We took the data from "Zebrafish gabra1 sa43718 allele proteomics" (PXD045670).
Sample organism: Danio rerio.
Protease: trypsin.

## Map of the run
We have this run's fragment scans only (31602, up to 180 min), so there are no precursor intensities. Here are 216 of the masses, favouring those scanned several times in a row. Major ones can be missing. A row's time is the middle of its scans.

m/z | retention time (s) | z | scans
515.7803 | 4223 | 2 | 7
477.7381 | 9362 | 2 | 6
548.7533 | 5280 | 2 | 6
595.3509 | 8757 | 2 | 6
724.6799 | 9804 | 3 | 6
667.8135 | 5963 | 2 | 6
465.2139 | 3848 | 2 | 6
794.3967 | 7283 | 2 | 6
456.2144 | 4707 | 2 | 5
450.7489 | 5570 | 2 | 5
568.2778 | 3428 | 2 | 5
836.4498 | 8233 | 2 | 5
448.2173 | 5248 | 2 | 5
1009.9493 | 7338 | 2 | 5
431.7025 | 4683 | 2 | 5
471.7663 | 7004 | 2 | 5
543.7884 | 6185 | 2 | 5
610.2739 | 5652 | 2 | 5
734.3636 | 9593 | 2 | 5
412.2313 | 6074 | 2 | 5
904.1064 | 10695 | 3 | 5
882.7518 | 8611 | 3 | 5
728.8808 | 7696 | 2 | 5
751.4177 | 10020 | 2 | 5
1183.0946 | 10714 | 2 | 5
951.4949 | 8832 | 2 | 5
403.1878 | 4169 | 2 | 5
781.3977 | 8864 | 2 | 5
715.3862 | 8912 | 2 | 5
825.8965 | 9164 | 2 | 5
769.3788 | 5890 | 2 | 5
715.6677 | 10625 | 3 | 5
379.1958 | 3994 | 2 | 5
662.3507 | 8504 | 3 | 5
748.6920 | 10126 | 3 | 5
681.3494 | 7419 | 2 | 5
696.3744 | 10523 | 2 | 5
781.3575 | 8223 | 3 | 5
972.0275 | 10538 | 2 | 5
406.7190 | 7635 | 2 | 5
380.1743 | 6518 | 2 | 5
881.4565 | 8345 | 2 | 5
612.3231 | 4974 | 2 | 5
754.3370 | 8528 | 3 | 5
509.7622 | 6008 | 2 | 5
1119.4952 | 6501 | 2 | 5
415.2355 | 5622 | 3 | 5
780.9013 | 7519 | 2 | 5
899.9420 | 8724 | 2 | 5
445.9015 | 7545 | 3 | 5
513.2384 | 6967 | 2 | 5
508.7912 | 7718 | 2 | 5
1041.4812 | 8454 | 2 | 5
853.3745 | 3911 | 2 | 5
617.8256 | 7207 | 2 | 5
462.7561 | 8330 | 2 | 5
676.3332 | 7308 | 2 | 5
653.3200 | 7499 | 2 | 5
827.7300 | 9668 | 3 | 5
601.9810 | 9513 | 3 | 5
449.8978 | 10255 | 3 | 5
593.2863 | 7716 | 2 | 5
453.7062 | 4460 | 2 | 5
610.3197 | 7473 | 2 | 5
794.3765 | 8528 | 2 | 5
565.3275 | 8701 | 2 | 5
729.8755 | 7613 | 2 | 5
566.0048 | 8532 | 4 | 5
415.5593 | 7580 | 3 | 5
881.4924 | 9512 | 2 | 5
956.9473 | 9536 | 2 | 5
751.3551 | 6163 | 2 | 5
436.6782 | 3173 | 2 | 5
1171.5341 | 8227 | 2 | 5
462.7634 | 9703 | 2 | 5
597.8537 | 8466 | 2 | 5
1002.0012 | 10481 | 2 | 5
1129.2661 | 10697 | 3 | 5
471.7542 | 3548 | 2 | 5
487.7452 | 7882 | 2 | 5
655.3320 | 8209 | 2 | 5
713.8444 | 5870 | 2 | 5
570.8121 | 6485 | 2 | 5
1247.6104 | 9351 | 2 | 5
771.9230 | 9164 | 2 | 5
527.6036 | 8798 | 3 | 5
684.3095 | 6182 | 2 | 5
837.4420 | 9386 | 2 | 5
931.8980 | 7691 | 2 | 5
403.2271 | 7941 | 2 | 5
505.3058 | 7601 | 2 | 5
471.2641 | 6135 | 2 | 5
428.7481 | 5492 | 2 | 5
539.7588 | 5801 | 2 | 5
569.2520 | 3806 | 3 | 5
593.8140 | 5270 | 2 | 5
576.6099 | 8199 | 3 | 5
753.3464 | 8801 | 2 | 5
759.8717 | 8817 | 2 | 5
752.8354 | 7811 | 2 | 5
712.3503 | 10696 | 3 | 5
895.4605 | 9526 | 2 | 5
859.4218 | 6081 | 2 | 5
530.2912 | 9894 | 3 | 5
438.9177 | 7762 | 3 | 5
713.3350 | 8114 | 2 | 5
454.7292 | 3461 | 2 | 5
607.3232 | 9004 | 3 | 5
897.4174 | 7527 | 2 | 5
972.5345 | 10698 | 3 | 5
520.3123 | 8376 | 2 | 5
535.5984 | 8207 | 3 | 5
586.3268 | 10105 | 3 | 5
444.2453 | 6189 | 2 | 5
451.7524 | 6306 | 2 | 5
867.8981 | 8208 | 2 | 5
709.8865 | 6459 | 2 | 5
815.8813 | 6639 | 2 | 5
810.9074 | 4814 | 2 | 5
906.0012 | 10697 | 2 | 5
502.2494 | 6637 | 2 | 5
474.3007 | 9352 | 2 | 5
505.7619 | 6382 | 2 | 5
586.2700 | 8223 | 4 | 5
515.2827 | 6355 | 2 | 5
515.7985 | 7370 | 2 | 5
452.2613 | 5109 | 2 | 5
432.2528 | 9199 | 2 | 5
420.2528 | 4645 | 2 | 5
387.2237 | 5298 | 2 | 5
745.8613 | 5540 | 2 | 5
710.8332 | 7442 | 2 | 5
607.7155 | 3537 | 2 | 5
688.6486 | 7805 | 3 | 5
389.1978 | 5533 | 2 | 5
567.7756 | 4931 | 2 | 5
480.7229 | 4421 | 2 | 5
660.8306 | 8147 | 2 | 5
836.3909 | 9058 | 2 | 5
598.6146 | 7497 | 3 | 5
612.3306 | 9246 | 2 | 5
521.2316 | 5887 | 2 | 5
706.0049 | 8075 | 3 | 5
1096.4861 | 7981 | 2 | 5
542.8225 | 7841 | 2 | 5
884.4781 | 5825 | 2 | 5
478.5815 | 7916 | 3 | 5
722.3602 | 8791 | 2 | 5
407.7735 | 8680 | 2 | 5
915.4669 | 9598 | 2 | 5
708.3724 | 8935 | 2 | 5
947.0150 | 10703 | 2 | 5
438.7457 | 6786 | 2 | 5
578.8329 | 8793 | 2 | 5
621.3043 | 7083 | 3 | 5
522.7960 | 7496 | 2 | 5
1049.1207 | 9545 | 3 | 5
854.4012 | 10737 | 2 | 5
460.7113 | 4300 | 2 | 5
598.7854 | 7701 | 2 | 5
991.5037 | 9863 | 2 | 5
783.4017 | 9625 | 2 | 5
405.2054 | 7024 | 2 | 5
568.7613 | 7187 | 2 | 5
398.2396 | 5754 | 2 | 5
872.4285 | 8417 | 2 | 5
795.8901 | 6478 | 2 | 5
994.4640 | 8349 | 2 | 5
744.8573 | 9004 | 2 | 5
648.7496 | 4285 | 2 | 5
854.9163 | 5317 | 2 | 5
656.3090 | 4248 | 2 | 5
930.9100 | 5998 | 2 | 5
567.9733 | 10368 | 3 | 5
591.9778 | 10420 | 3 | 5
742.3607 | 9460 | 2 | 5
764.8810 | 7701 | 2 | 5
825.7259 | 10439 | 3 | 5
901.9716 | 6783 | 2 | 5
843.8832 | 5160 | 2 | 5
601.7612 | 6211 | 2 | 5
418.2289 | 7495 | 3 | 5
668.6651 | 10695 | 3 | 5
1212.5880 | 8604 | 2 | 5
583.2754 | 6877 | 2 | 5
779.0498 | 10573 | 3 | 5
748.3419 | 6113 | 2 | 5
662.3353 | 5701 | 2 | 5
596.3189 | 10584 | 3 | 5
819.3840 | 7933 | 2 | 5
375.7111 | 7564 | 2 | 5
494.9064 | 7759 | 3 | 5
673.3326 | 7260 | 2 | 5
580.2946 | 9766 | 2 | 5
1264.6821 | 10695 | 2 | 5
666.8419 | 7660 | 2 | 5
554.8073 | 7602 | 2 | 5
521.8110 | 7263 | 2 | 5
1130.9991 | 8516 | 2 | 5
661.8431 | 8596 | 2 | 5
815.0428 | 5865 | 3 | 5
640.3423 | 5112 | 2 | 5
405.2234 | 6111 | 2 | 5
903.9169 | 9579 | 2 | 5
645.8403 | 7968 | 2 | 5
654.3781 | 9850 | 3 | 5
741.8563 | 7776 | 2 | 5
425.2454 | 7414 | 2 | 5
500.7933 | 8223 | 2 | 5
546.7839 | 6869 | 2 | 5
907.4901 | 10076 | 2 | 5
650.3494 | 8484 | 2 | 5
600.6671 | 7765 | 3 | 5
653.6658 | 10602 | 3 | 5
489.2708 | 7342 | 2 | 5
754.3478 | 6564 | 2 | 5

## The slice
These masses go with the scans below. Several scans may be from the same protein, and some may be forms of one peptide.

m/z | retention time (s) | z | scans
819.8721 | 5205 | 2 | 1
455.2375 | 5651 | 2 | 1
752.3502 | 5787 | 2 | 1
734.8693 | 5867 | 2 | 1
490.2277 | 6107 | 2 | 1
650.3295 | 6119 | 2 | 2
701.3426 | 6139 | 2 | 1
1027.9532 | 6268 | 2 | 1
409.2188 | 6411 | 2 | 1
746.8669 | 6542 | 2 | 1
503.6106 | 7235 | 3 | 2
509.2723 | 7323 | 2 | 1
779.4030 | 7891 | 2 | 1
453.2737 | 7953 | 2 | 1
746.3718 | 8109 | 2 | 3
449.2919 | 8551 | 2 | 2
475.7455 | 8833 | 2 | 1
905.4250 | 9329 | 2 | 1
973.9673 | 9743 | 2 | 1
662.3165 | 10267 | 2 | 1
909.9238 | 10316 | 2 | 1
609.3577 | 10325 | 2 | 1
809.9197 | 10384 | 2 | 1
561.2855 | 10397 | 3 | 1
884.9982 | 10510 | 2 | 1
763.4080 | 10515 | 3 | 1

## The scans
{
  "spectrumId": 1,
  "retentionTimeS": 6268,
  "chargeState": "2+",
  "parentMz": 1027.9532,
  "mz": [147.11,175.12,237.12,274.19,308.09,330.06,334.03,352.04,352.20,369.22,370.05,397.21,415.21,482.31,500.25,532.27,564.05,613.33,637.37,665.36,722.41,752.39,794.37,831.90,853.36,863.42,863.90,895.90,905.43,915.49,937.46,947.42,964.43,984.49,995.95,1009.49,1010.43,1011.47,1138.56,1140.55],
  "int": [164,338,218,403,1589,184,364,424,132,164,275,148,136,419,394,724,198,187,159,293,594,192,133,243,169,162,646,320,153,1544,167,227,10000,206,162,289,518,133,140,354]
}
Leading candidate: TYPGLM[Oxidation]HSSC[Carbamidomethyl]PQEM[Oxidation]SAVK (toss-up)
Protein: Acyl-protein thioesterase 2 isoform X1 (lypla2, A0AC58HXN1), if the peptide is right
Ion assignments: 147.11 y1; 237.12 a2; 532.27 b5; 863.90 y16-CH4SO++; 895.90 y16++; 905.43 y8; 995.95 prec-CH4SO++

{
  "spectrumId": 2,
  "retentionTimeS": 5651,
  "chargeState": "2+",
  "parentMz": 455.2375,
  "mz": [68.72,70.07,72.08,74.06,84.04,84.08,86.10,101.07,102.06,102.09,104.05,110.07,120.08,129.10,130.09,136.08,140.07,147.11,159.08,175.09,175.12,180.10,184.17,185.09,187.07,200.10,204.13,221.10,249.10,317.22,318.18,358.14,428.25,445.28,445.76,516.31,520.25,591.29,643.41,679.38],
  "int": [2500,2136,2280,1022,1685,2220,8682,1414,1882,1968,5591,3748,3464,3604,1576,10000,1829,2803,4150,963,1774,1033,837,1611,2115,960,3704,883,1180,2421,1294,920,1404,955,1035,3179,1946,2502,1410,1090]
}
Leading candidate: ETYAQLGK (near certain)
Protein: Myosin light chain 2 Mlc2a (myl7, Q801M3)
Ion assignments: 74.06 immonium T; 84.04 immonium E-H2O; 84.08 immonium K-NH3; 86.10 immonium L/I; 101.07 immonium Q; 102.06 a1; 129.10 y1-H2O; 130.09 y1-NH3; 136.08 immonium Y; 147.11 y1; 204.13 y2; 317.22 y3; 428.25 y4-NH3; 445.28 y4; 516.31 y5; 679.38 y6

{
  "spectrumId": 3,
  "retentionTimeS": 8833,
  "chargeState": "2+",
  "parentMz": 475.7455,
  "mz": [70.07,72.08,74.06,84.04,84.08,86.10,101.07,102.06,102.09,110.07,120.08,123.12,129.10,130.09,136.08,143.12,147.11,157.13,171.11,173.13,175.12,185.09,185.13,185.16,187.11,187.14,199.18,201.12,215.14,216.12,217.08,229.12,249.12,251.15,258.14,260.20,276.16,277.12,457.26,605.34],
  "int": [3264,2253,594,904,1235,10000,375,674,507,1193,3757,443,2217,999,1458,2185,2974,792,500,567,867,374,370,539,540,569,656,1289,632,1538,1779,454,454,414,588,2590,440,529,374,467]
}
Leading candidate: GLFEIDEK (toss-up); else VAEFDLEK (toss-up)
More than one sequence is compatible with the scan.
Protein: Cadherin 15, type 1, M-cadherin (myotubule) (cdh15, E9QEL7), if the peptide is right
Ion assignments (best match): 84.04 immonium E-H2O; 84.08 immonium K-NH3; 86.10 immonium L/I; 102.06 immonium E; 120.08 immonium F; 129.10 y1-H2O; 130.09 y1-NH3; 143.12 a2; 147.11 y1; 171.11 b2; 201.12 int ID-CO; 229.12 int ID; 249.12 int FE-CO; 258.14 y2-H2O; 276.16 y2; 277.12 int FE

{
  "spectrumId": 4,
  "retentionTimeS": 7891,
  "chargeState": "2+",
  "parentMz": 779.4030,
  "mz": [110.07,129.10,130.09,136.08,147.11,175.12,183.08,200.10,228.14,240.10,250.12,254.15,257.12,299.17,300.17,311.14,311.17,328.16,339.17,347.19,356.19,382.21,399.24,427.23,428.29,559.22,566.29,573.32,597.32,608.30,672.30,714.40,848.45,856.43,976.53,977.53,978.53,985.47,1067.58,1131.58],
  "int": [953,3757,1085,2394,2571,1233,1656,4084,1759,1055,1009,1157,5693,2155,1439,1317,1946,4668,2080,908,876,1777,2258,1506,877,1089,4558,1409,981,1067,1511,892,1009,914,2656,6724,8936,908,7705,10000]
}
Leading candidate: AQGAVPADM[Oxidation]GALLAEK (very likely)
Protein: Protein transport protein Sec31A (sec31a, Q7SYD5)
Ion assignments: 129.10 y1-H2O; 130.09 y1-NH3; 147.11 y1; 183.08 b2-NH3; 200.10 b2; 228.14 int GAV; 240.10 b3-NH3; 257.12 b3; 300.17 a4; 311.14 b4-NH3; 328.16 b4; 347.19 y3; 356.19 int QGAV; 399.24 a5; 427.23 b5; 559.22 int PADM[Oxidation]GA; 566.29 y11++; 848.45 y8; 1067.58 y11-CH4SO; 1131.58 y11

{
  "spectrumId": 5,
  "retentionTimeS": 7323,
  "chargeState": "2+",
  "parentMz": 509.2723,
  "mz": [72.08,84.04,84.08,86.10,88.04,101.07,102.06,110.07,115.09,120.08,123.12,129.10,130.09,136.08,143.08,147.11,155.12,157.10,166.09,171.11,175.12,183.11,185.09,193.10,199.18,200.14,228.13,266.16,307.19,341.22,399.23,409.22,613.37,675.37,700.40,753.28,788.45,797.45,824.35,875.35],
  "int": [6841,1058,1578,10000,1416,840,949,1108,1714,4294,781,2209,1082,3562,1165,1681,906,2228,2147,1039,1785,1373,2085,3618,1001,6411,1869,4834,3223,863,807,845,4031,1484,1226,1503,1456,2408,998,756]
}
Leading candidate: GYPSPEVIR (near certain)
Protein: Neurexin-1a (nrxn1a, A1XQX0)
Ion assignments: 72.08 immonium V; 84.04 immonium E-H2O; 86.10 immonium L/I; 102.06 immonium E; 136.08 immonium Y; 157.10 int PS-CO; 175.12 y1; 185.09 int PS; 193.10 a2; 307.19 y5++; 399.23 y7++; 613.37 y5; 700.40 y6; 797.45 y7

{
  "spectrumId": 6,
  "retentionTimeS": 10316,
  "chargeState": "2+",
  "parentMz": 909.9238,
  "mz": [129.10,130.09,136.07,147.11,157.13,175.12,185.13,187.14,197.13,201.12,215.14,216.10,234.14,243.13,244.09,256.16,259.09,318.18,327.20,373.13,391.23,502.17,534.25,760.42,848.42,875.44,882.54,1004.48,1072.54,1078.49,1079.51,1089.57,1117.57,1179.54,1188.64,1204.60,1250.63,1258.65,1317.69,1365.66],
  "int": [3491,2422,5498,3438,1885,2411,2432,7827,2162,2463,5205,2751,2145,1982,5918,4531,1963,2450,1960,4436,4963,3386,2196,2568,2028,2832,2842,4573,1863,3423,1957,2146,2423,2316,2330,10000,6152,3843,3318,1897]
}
Leading candidate: TLYDFTGSDAEDLPFK (very likely)
Protein: Crk-like protein (crkl, Q6PH06)
Ion assignments: 129.10 y1-H2O; 130.09 y1-NH3; 136.07 immonium Y; 147.11 y1; 187.14 a2; 197.13 b2-H2O; 215.14 b2; 391.23 y3; 1078.49 y10; 1179.54 y11

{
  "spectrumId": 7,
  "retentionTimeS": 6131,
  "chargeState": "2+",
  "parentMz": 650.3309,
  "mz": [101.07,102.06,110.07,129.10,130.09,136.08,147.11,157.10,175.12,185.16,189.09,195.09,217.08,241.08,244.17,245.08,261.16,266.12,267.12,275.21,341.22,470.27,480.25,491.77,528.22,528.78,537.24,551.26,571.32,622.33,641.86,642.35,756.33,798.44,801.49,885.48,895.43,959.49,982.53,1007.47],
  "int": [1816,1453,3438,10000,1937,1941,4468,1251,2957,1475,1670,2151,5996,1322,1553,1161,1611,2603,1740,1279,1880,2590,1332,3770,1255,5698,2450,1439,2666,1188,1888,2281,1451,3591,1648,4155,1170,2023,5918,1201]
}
Leading candidate: SETPSGGITPTPR (near certain)
Protein: Proline and serine-rich 1 (proser1, E7FCT7)
Ion assignments: 102.06 immonium E; 175.12 y1; 189.09 a2; 217.08 b2; 470.27 y4; 491.77 y10++; 571.32 y5; 798.44 y8; 885.48 y9; 982.53 y10

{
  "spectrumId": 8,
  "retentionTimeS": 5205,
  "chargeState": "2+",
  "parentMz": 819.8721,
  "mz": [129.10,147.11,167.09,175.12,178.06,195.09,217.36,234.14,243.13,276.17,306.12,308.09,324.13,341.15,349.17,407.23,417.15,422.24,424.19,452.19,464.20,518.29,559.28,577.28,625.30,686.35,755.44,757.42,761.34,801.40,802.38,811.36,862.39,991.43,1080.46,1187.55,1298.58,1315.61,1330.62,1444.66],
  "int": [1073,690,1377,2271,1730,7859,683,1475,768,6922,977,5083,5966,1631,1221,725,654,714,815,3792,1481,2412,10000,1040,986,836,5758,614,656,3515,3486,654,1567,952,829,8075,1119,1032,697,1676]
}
Leading candidate: GHEQPVETSDPADTR (near certain)
Protein: Mannosidase beta-like (manbal, A0A8M1P6N5)
Ion assignments: 167.09 a2; 175.12 y1; 195.09 b2; 276.17 y2; 306.12 b3-H2O; 324.13 b3; 424.19 a4; 452.19 b4; 559.28 y5; 761.34 y7; 811.36 prec-NH3++; 862.39 y8; 991.43 y9; 1080.46 b10; 1187.55 y11; 1298.58 y12-NH3; 1315.61 y12; 1444.66 y13

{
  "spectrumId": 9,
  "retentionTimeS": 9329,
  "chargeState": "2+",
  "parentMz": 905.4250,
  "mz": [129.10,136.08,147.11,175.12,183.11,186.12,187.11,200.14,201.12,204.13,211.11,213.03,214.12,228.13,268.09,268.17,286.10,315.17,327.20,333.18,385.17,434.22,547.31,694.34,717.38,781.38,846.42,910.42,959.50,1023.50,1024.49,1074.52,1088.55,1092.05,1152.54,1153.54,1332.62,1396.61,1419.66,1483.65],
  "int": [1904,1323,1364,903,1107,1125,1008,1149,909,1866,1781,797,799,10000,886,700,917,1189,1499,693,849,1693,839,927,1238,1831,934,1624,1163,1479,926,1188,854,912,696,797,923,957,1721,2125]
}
Leading candidate: LNVSDEELESM[Oxidation]LTEGK (near certain)
Protein: Myosin light chain 2 Mlc2a (myl7, Q801M3)
Ion assignments: 129.10 y1-H2O; 147.11 y1; 186.12 y2-H2O; 187.11 y2-NH3; 200.14 a2; 204.13 y2; 211.11 b2-NH3; 214.12 int NV; 228.13 b2; 315.17 y3-H2O; 327.20 b3; 333.18 y3; 434.22 y4; 547.31 y5; 694.34 y6; 717.38 y7-CH4SO; 781.38 y7; 846.42 y8-CH4SO; 910.42 y8; 959.50 y9-CH4SO; 1023.50 y9; 1088.55 y10-CH4SO; 1152.54 y10; 1153.54 y10 isotope; 1332.62 y12-CH4SO; 1396.61 y12; 1419.66 y13-CH4SO; 1483.65 y13

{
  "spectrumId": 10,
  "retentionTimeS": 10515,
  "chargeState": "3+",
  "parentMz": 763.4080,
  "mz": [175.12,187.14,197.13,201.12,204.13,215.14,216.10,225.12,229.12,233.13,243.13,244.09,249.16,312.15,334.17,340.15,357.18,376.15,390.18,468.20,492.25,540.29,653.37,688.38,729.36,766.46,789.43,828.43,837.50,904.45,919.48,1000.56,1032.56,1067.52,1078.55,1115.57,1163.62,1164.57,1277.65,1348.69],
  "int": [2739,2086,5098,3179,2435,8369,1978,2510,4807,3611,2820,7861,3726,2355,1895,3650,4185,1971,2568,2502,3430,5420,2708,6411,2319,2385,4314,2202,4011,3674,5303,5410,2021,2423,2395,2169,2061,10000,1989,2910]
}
Leading candidate: ELDQLVELANYYALLHQQK (very likely)
Protein: Sodium/calcium exchanger 2b isoform X1 (slc8a2b, A0A8M3AIS0)
Ion assignments: 215.14 a2; 225.12 b2-H2O; 243.13 b2; 340.15 b3-H2O; 357.18 int LDQ; 468.20 b4-H2O; 540.29 y4; 653.37 y5; 766.46 y6; 837.50 y7; 1000.56 y8; 1163.62 y9; 1277.65 y10; 1348.69 y11

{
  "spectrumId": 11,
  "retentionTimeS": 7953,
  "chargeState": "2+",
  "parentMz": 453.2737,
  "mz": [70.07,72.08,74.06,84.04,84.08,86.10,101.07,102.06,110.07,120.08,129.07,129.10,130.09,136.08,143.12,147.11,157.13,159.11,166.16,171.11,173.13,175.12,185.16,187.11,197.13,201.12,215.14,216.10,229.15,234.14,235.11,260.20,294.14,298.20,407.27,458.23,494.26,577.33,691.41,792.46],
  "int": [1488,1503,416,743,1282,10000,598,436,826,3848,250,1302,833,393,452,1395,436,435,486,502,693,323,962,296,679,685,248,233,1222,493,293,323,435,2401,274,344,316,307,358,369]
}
Leading candidate: LGSQLFIK (toss-up); else LGSQIFIK (toss-up)
Leucine and isoleucine cannot be told apart here.
Protein: Tight junction protein 3 (tjp3, A0A8M2BHQ8)
Ion assignments (best match): 84.04 immonium Q-NH3; 84.08 immonium K-NH3; 86.10 immonium L/I; 101.07 immonium Q; 120.08 immonium F; 129.10 y1-H2O; 130.09 y1-NH3; 143.12 a2; 147.11 y1; 171.11 b2; 216.10 int SQ; 260.20 y2; 792.46 y7

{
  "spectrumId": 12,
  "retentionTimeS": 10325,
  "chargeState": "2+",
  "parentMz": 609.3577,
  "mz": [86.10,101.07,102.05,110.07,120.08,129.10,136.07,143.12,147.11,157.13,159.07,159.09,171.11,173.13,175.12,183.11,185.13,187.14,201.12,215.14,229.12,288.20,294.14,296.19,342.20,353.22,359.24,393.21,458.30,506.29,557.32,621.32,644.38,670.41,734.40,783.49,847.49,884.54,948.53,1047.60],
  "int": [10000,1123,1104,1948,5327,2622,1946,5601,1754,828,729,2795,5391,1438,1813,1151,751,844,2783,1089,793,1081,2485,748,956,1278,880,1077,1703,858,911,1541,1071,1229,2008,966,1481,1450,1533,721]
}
Leading candidate: AVVTLLDLVM[Oxidation]K (very likely)
Protein: small monomeric GTPase (rab27b, A0AB32T9E2)
Ion assignments: 86.10 immonium L/I; 129.10 y1-H2O; 143.12 a2; 147.11 y1; 171.11 b2; 173.13 int VT-CO; 183.11 int VT-H2O; 187.14 int TL-CO; 201.12 int VT; 215.14 int TL; 229.12 int LD; 294.14 y2; 342.20 int LLD; 353.22 b4-H2O; 393.21 y3; 506.29 y4; 557.32 y5-CH4SO; 621.32 y5; 670.41 y6-CH4SO; 734.40 y6; 783.49 y7-CH4SO; 847.49 y7; 884.54 y8-CH4SO; 948.53 y8; 1047.60 y9

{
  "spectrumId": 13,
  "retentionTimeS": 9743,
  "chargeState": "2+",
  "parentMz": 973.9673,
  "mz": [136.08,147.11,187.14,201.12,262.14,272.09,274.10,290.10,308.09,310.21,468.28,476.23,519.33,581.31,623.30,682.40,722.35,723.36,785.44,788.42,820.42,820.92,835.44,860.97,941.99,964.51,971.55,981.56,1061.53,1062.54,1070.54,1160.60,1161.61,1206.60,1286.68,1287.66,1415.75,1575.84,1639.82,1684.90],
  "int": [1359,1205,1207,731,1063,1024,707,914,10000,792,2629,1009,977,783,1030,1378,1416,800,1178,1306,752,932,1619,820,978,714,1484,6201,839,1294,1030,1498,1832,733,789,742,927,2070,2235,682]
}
Relative to scan 6, the neutral mass is about 128.09 Da heavier. The peaks in common include that scan's y1. Moved by the same mass: that scan's y3 to 519.33 (y4 here), y10 to 1206.60 (y11 here).
Leading candidate: TLYDFTGSDAEDLPFKK (very likely)
Protein: Crk-like protein (crkl, Q6PH06)
Ion assignments: 136.08 immonium Y; 147.11 y1; 187.14 a2; 519.33 y4; 1062.54 y9; 1206.60 y11
Looks chimeric with: GHRIEEIPEVPLVVDDK (2+, m/z 973.03): 262.14 y2; 476.23 y4; 785.44 y7; 835.44 b7; 1061.53 b9; 1160.60 b10

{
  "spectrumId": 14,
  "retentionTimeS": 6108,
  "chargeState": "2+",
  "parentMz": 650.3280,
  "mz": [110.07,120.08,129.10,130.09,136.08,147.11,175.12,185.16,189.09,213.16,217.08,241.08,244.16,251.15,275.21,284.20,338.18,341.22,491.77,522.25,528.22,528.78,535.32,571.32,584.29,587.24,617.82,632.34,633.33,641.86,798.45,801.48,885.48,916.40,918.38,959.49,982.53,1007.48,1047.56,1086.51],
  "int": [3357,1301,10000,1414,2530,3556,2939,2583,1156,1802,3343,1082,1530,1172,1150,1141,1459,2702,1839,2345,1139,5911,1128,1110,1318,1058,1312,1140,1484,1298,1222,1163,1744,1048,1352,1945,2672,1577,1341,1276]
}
The same precursor as scan 7 and at about the same time. Recurring here: scan 7's b2, y1, y5, y8, y9, y10 and y10++.
Leading candidate: SETPSGGITPTPR (near certain)
Protein: Proline and serine-rich 1 (proser1, E7FCT7)
Ion assignments: 175.12 y1; 189.09 a2; 217.08 b2; 491.77 y10++; 571.32 y5; 798.45 y8; 885.48 y9; 982.53 y10

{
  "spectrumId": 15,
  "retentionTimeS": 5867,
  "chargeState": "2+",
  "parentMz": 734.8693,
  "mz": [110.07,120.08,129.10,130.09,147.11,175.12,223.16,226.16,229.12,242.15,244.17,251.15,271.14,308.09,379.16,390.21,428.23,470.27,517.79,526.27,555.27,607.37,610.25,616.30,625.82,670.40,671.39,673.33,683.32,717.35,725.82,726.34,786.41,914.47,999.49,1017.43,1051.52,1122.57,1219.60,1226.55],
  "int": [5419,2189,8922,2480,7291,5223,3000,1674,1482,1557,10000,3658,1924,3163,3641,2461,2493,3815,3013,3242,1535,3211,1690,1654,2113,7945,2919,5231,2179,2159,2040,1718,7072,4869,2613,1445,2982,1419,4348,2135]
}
Leading candidate: FAGAAHQLGPEAGSR (near certain)
Protein: IK cytokine (ik, Q860B9)
Ion assignments: 110.07 immonium H; 120.08 immonium F; 175.12 y1; 271.14 int AGAA; 390.21 y4; 526.27 y10++; 555.27 b6; 616.30 y6; 625.82 y13++; 673.33 y7; 683.32 b7; 726.34 prec-NH3++; 786.41 y8; 914.47 y9; 1051.52 y10; 1122.57 y11

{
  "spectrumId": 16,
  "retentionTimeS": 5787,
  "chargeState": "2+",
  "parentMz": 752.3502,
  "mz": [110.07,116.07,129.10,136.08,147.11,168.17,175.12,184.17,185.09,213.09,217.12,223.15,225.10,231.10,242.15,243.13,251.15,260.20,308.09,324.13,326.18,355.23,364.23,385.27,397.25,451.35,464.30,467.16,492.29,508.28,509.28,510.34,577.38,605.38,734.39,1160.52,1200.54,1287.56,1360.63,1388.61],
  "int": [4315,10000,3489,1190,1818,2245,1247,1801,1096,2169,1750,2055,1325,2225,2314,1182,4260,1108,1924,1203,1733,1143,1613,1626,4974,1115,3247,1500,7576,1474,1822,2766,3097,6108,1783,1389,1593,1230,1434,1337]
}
Leading candidate: ETIEQERQGESTP (very likely)
Protein: Thymosin beta (tmsb, Q9W7M8)
Ion assignments: 116.07 y1; 213.09 b2-H2O; 217.12 y2; 231.10 b2; 326.18 b3-H2O; 1160.52 y10; 1200.54 b10; 1287.56 b11; 1360.63 a12; 1388.61 b12

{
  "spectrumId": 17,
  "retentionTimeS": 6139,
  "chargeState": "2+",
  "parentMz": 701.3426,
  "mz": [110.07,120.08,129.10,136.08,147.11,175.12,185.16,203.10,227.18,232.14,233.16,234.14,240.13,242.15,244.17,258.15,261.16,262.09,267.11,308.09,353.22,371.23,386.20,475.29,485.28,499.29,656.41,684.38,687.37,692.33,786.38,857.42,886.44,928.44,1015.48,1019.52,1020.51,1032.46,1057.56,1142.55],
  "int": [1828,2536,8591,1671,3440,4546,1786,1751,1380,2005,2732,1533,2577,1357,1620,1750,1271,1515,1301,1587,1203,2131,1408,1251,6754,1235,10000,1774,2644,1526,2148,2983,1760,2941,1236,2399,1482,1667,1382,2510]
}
Leading candidate: VLNM[Oxidation]AAEGDPNVR (very likely)
Protein: Neurexin-1a (nrxn1a, A1XQX0)
Ion assignments: 175.12 y1; 185.16 a2; 485.28 y4; 692.33 prec-H2O++; 786.38 y7; 857.42 y8; 928.44 y9

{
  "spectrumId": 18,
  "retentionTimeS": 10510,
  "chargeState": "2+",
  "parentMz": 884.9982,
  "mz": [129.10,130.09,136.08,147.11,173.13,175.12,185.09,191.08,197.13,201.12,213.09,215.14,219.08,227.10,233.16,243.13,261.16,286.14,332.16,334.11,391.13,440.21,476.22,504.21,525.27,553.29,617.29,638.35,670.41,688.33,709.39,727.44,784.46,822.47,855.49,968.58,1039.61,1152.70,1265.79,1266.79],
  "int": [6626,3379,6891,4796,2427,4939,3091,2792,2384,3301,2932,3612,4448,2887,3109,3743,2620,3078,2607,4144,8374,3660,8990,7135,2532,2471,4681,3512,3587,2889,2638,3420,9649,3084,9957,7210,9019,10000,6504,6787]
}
Leading candidate: M[Oxidation]ADGIILAIAGGPELLAK (near certain)
Protein: Protein transport protein Sec31A (sec31a, Q7SYD5)
Ion assignments: 129.10 y1-H2O; 130.09 y1-NH3; 147.11 y1; 191.08 a2; 201.12 y2-NH3; 215.14 int EL-CO; 219.08 b2; 227.10 int PE; 243.13 int EL; 286.14 int DGI; 334.11 b3; 391.13 b4; 440.21 b5-CH4SO; 476.22 a5; 504.21 b5; 553.29 b6-CH4SO; 617.29 b6; 670.41 y6; 727.44 y7; 784.46 y8; 855.49 y9; 968.58 y10; 1039.61 y11; 1152.70 y12; 1265.79 y13; 1266.79 y13 isotope

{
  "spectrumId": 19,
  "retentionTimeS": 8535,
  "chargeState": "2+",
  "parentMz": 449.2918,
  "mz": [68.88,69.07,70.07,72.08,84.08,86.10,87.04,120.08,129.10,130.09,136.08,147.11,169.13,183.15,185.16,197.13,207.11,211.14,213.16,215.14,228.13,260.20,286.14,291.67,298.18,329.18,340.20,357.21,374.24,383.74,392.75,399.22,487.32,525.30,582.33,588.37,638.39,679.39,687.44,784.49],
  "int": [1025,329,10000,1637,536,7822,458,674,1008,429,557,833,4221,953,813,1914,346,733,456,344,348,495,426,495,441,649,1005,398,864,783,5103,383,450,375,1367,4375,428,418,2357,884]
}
Leading candidate: IPVTLNLK (near certain)
Protein: Acyl-protein thioesterase 2 isoform X1 (lypla2, A0AC58HXN1)
Ion assignments: 70.07 immonium P; 72.08 immonium V; 84.08 immonium K-NH3; 86.10 immonium L/I; 129.10 y1-H2O; 130.09 y1-NH3; 147.11 y1; 169.13 int PV-CO; 183.15 a2; 197.13 int PV; 211.14 b2; 215.14 int TL; 228.13 int LN; 260.20 y2; 298.18 int PVT; 329.18 int TLN; 357.21 y3-NH3; 374.24 y3; 383.74 y7-H2O++; 392.75 y7++; 487.32 y4; 525.30 int PVTLN; 588.37 y5; 638.39 b6; 687.44 y6; 784.49 y7

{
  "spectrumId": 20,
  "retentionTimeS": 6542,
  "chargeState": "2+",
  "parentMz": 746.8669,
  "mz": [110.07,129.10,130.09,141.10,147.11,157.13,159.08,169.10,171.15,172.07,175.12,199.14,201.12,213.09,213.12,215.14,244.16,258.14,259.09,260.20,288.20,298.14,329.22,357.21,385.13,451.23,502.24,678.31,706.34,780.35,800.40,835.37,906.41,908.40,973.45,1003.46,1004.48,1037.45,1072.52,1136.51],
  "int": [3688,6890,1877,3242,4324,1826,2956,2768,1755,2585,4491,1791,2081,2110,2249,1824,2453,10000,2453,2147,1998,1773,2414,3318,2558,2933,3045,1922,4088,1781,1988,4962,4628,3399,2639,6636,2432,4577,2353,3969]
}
Leading candidate: TGVVVETEGEM[Oxidation]TPK (near certain)
Protein: Sodium/calcium exchanger 2b isoform X1 (slc8a2b, A0A8M3AIS0)
Ion assignments: 129.10 y1-H2O; 130.09 y1-NH3; 147.11 y1; 159.08 b2; 244.16 y2; 258.14 b3; 329.22 a4; 357.21 b4; 678.31 y6; 908.40 y8; 973.45 y9-CH4SO; 1037.45 y9; 1072.52 y10-CH4SO; 1136.51 y10
Looks chimeric with: EEAPPANAPDGDAPAEGSASAGEK (3+, m/z 746.66): 259.09 b2; 706.34 y8; 780.35 b8; 906.41 y10; 1003.46 y11

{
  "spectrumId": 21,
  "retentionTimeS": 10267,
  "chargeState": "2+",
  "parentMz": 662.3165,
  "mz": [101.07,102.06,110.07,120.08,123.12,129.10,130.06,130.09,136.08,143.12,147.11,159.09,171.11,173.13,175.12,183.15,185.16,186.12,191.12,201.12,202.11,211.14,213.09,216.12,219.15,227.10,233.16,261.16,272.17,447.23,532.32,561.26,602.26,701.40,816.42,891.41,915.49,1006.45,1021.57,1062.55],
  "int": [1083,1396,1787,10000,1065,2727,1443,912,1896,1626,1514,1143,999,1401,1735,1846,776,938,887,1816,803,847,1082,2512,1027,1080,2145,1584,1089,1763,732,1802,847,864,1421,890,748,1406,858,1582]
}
Leading candidate: FGLDDEDFLPR (near certain)
Protein: Cartilage associated protein (crtap, Q6NWL3)
Ion assignments: 102.06 immonium E; 120.08 immonium F; 175.12 y1; 272.17 y2; 532.32 y4; 891.41 y7; 1006.45 y8

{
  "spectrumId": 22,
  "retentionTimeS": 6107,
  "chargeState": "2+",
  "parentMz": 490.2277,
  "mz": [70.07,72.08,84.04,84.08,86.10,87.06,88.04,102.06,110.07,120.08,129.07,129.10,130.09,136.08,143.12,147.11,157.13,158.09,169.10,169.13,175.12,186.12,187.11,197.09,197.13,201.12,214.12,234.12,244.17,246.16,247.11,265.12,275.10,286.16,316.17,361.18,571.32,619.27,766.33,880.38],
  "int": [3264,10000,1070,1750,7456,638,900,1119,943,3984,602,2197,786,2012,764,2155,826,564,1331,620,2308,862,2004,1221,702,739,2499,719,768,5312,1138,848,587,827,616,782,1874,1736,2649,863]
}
Leading candidate: VNFEEDAR (near certain)
Protein: Protein transport protein Sec31A (sec31a, Q7SYD5)
Ion assignments: 72.08 immonium V; 84.04 immonium E-H2O; 87.06 immonium N; 88.04 immonium D; 102.06 immonium E; 120.08 immonium F; 158.09 y1-NH3; 175.12 y1; 186.12 a2; 197.09 b2-NH3; 214.12 b2; 246.16 y2; 361.18 b3; 619.27 b5; 766.33 y6; 880.38 y7

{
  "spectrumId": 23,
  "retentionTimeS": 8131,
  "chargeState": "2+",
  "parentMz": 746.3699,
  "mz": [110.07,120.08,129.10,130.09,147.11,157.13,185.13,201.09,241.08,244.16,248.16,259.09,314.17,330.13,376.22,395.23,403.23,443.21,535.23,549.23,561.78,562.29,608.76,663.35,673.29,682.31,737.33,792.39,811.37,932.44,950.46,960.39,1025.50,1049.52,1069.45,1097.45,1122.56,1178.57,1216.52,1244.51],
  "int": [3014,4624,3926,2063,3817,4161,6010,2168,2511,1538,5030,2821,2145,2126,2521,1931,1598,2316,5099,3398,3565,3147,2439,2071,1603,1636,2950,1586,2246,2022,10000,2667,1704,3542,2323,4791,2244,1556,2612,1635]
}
Leading candidate: LAEEVGTETWGATK (near certain)
Protein: Calreticulin (calr, F1Q8W8)
Ion assignments: 129.10 y1-H2O; 130.09 y1-NH3; 147.11 y1; 157.13 a2; 185.13 b2; 201.09 int AE; 241.08 int EE-H2O; 248.16 y2; 259.09 int EE; 314.17 b3; 330.13 int AEE; 376.22 y4; 443.21 b4; 663.35 y6; 792.39 y7; 932.44 y9-H2O; 950.46 y9; 1049.52 y10; 1178.57 y11

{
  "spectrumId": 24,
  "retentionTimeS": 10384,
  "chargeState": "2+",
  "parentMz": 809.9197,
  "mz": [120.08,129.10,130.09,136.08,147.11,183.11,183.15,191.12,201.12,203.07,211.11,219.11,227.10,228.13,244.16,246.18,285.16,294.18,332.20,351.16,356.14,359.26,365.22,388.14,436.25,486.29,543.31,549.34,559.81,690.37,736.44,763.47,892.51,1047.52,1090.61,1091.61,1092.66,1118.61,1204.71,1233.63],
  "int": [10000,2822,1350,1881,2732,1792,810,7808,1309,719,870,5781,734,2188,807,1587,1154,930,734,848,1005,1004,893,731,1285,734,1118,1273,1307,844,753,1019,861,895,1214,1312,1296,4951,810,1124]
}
Leading candidate: LNGTDPEETILAAFK (near certain)
Protein: Myosin light chain 2 Mlc2a (myl7, Q801M3)
Ion assignments: 120.08 immonium F; 129.10 y1-H2O; 130.09 y1-NH3; 147.11 y1; 191.12 int AF-CO; 211.11 b2-NH3; 219.11 int AF; 227.10 int PE; 228.13 b2; 285.16 b3; 294.18 y2; 356.14 int PEE; 365.22 y3; 388.14 int NGTD; 436.25 y4; 549.34 y5; 559.81 y10++; 763.47 y7; 892.51 y8; 1118.61 y10; 1233.63 y11

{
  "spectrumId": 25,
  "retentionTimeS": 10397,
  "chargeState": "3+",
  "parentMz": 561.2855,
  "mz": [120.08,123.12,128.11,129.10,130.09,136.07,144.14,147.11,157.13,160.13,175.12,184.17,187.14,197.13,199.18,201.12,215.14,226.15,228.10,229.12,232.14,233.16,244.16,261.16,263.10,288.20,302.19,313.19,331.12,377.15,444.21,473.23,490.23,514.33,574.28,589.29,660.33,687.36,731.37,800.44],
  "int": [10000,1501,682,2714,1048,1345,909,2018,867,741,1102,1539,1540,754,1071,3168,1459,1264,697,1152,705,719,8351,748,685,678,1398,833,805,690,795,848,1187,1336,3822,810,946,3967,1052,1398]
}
Leading candidate: SGTIFDNFLITNDPK (very likely)
Protein: Calreticulin (calr, F1Q8W8)
Ion assignments: 120.08 immonium F; 129.10 y1-H2O; 130.09 y1-NH3; 147.11 y1; 187.14 int TI-CO; 197.13 int TI-H2O; 215.14 int TI; 226.15 y2-H2O; 228.10 b3-H2O; 233.16 int IF-CO; 244.16 y2; 261.16 int IF; 263.10 int FD; 331.12 int TND; 377.15 int FDN; 444.21 int ITND; 473.23 y4; 490.23 int IFDN; 574.28 y5; 687.36 y6; 800.44 y7

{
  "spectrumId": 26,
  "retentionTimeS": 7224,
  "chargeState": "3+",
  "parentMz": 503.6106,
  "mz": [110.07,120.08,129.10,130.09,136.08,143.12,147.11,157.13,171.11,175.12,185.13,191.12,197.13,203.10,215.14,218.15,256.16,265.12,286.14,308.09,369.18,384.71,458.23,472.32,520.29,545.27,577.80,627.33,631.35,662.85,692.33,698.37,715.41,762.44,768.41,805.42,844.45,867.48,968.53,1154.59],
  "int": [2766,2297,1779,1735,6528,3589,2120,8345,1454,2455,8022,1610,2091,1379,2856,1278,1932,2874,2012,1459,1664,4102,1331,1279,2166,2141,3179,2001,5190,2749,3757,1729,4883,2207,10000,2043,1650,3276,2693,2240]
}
Leading candidate: AAPEVKAAAVMEPPK (toss-up)
Protein: Tight junction protein 3 (tjp3, A0A8M2BHQ8), if the peptide is right
Ion assignments: 129.10 y1-H2O; 130.09 y1-NH3; 147.11 y1; 171.11 y3++; 369.18 b4; 520.29 b11++

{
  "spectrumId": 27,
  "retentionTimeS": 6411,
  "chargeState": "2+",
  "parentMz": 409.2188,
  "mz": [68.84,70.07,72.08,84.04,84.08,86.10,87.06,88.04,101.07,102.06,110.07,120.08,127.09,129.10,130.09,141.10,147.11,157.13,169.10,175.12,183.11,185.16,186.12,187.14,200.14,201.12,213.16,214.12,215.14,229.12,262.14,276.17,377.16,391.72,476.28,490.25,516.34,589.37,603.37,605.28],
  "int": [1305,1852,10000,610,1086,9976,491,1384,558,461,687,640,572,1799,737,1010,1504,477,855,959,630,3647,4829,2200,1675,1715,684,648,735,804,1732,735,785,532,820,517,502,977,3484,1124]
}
Leading candidate: VLDIDDK (toss-up); else VIDIDDK (toss-up)
Leucine and isoleucine cannot be told apart here.
Protein: IK cytokine (ik, Q860B9)
Ion assignments (best match): 72.08 immonium V; 84.08 immonium K-NH3; 86.10 immonium L/I; 88.04 immonium D; 129.10 y1-H2O; 130.09 y1-NH3; 147.11 y1; 185.16 a2; 201.12 int LD-CO; 213.16 b2; 229.12 int LD; 262.14 y2; 377.16 y3; 490.25 y4; 605.28 y5

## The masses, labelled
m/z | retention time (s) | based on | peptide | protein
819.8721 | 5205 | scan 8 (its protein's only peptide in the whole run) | GHEQPVETSDPADTR | manbal (rests on one peptide)
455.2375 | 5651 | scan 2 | ETYAQLGK | myl7
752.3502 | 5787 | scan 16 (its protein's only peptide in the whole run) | ETIEQERQGESTP | tmsb (rests on one peptide)
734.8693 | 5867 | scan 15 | FAGAAHQLGPEAGSR | IK cytokine (Q860B9)
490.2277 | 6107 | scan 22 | VNFEEDAR | sec31a
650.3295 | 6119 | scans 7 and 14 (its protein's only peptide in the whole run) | SETPSGGITPTPR | proser1 (rests on one peptide)
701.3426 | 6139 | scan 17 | VLNM[Oxidation]AAEGDPNVR | nrxn1a
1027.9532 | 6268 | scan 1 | TYPGLM[Oxidation]HSSC[Carbamidomethyl]PQEM[Oxidation]SAVK (uncertain) | lypla2, if the peptide is right
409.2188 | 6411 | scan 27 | VLDIDDK (I or L uncertain) | IK cytokine (Q860B9)
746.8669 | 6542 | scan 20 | TGVVVETEGEM[Oxidation]TPK | slc8a2b
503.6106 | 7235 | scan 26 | AAPEVKAAAVMEPPK (only a guess) | tjp3, if the peptide is right
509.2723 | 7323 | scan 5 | GYPSPEVIR | nrxn1a
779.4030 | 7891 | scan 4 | AQGAVPADM[Oxidation]GALLAEK | sec31a
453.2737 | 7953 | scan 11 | LGSQLFIK (I or L uncertain) | tjp3
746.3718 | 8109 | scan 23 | LAEEVGTETWGATK | calr
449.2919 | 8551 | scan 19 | IPVTLNLK | lypla2
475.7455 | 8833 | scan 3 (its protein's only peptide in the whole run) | GLFEIDEK (only a guess) | cdh15, if the peptide is right (rests on one peptide)
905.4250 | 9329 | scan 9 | LNVSDEELESM[Oxidation]LTEGK | myl7
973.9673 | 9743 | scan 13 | TLYDFTGSDAEDLPFKK | crkl
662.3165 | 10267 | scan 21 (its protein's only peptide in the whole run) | FGLDDEDFLPR | crtap (rests on one peptide)
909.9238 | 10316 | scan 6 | TLYDFTGSDAEDLPFK | crkl
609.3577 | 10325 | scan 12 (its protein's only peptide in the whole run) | AVVTLLDLVM[Oxidation]K | rab27b (rests on one peptide)
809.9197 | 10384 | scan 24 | LNGTDPEETILAAFK | myl7
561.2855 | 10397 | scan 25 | SGTIFDNFLITNDPK | calr
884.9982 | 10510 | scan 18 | M[Oxidation]ADGIILAIAGGPELLAK | sec31a
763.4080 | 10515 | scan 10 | ELDQLVELANYYALLHQQK | slc8a2b

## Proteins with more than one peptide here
- Scans 2, 9 and 24: 3 peptides of Myosin light chain 2 Mlc2a (myl7, Q801M3). These scans cover residues 55-78 and 94-108 of its 172 residues.
- Scans 4, 18 and 22: 3 peptides of Protein transport protein Sec31A (sec31a, Q7SYD5). These scans cover residues 477-484, 595-612 and 734-749 of its 1254 residues.
- Scans 5 and 17: 2 peptides of Neurexin-1a (nrxn1a, A1XQX0). These scans cover residues 1297-1309 and 1401-1409 of its 1491 residues.
- Scans 6 and 13: 2 peptides of Crk-like protein (crkl, Q6PH06). These scans cover residues 131-147 of its 305 residues.
- Scans 10 and 20: 2 peptides of Sodium/calcium exchanger 2b isoform X1 (slc8a2b, A0A8M3AIS0). These scans cover residues 282-295 and 372-390 of its 967 residues.
- Scans 15 and 27: 2 peptides of IK cytokine (ik, Q860B9). These scans cover residues 383-389 and 405-419 of its 548 residues.
- Scans 23 and 25: 2 peptides of Calreticulin (calr, F1Q8W8). These scans cover residues 324-352 of its 417 residues.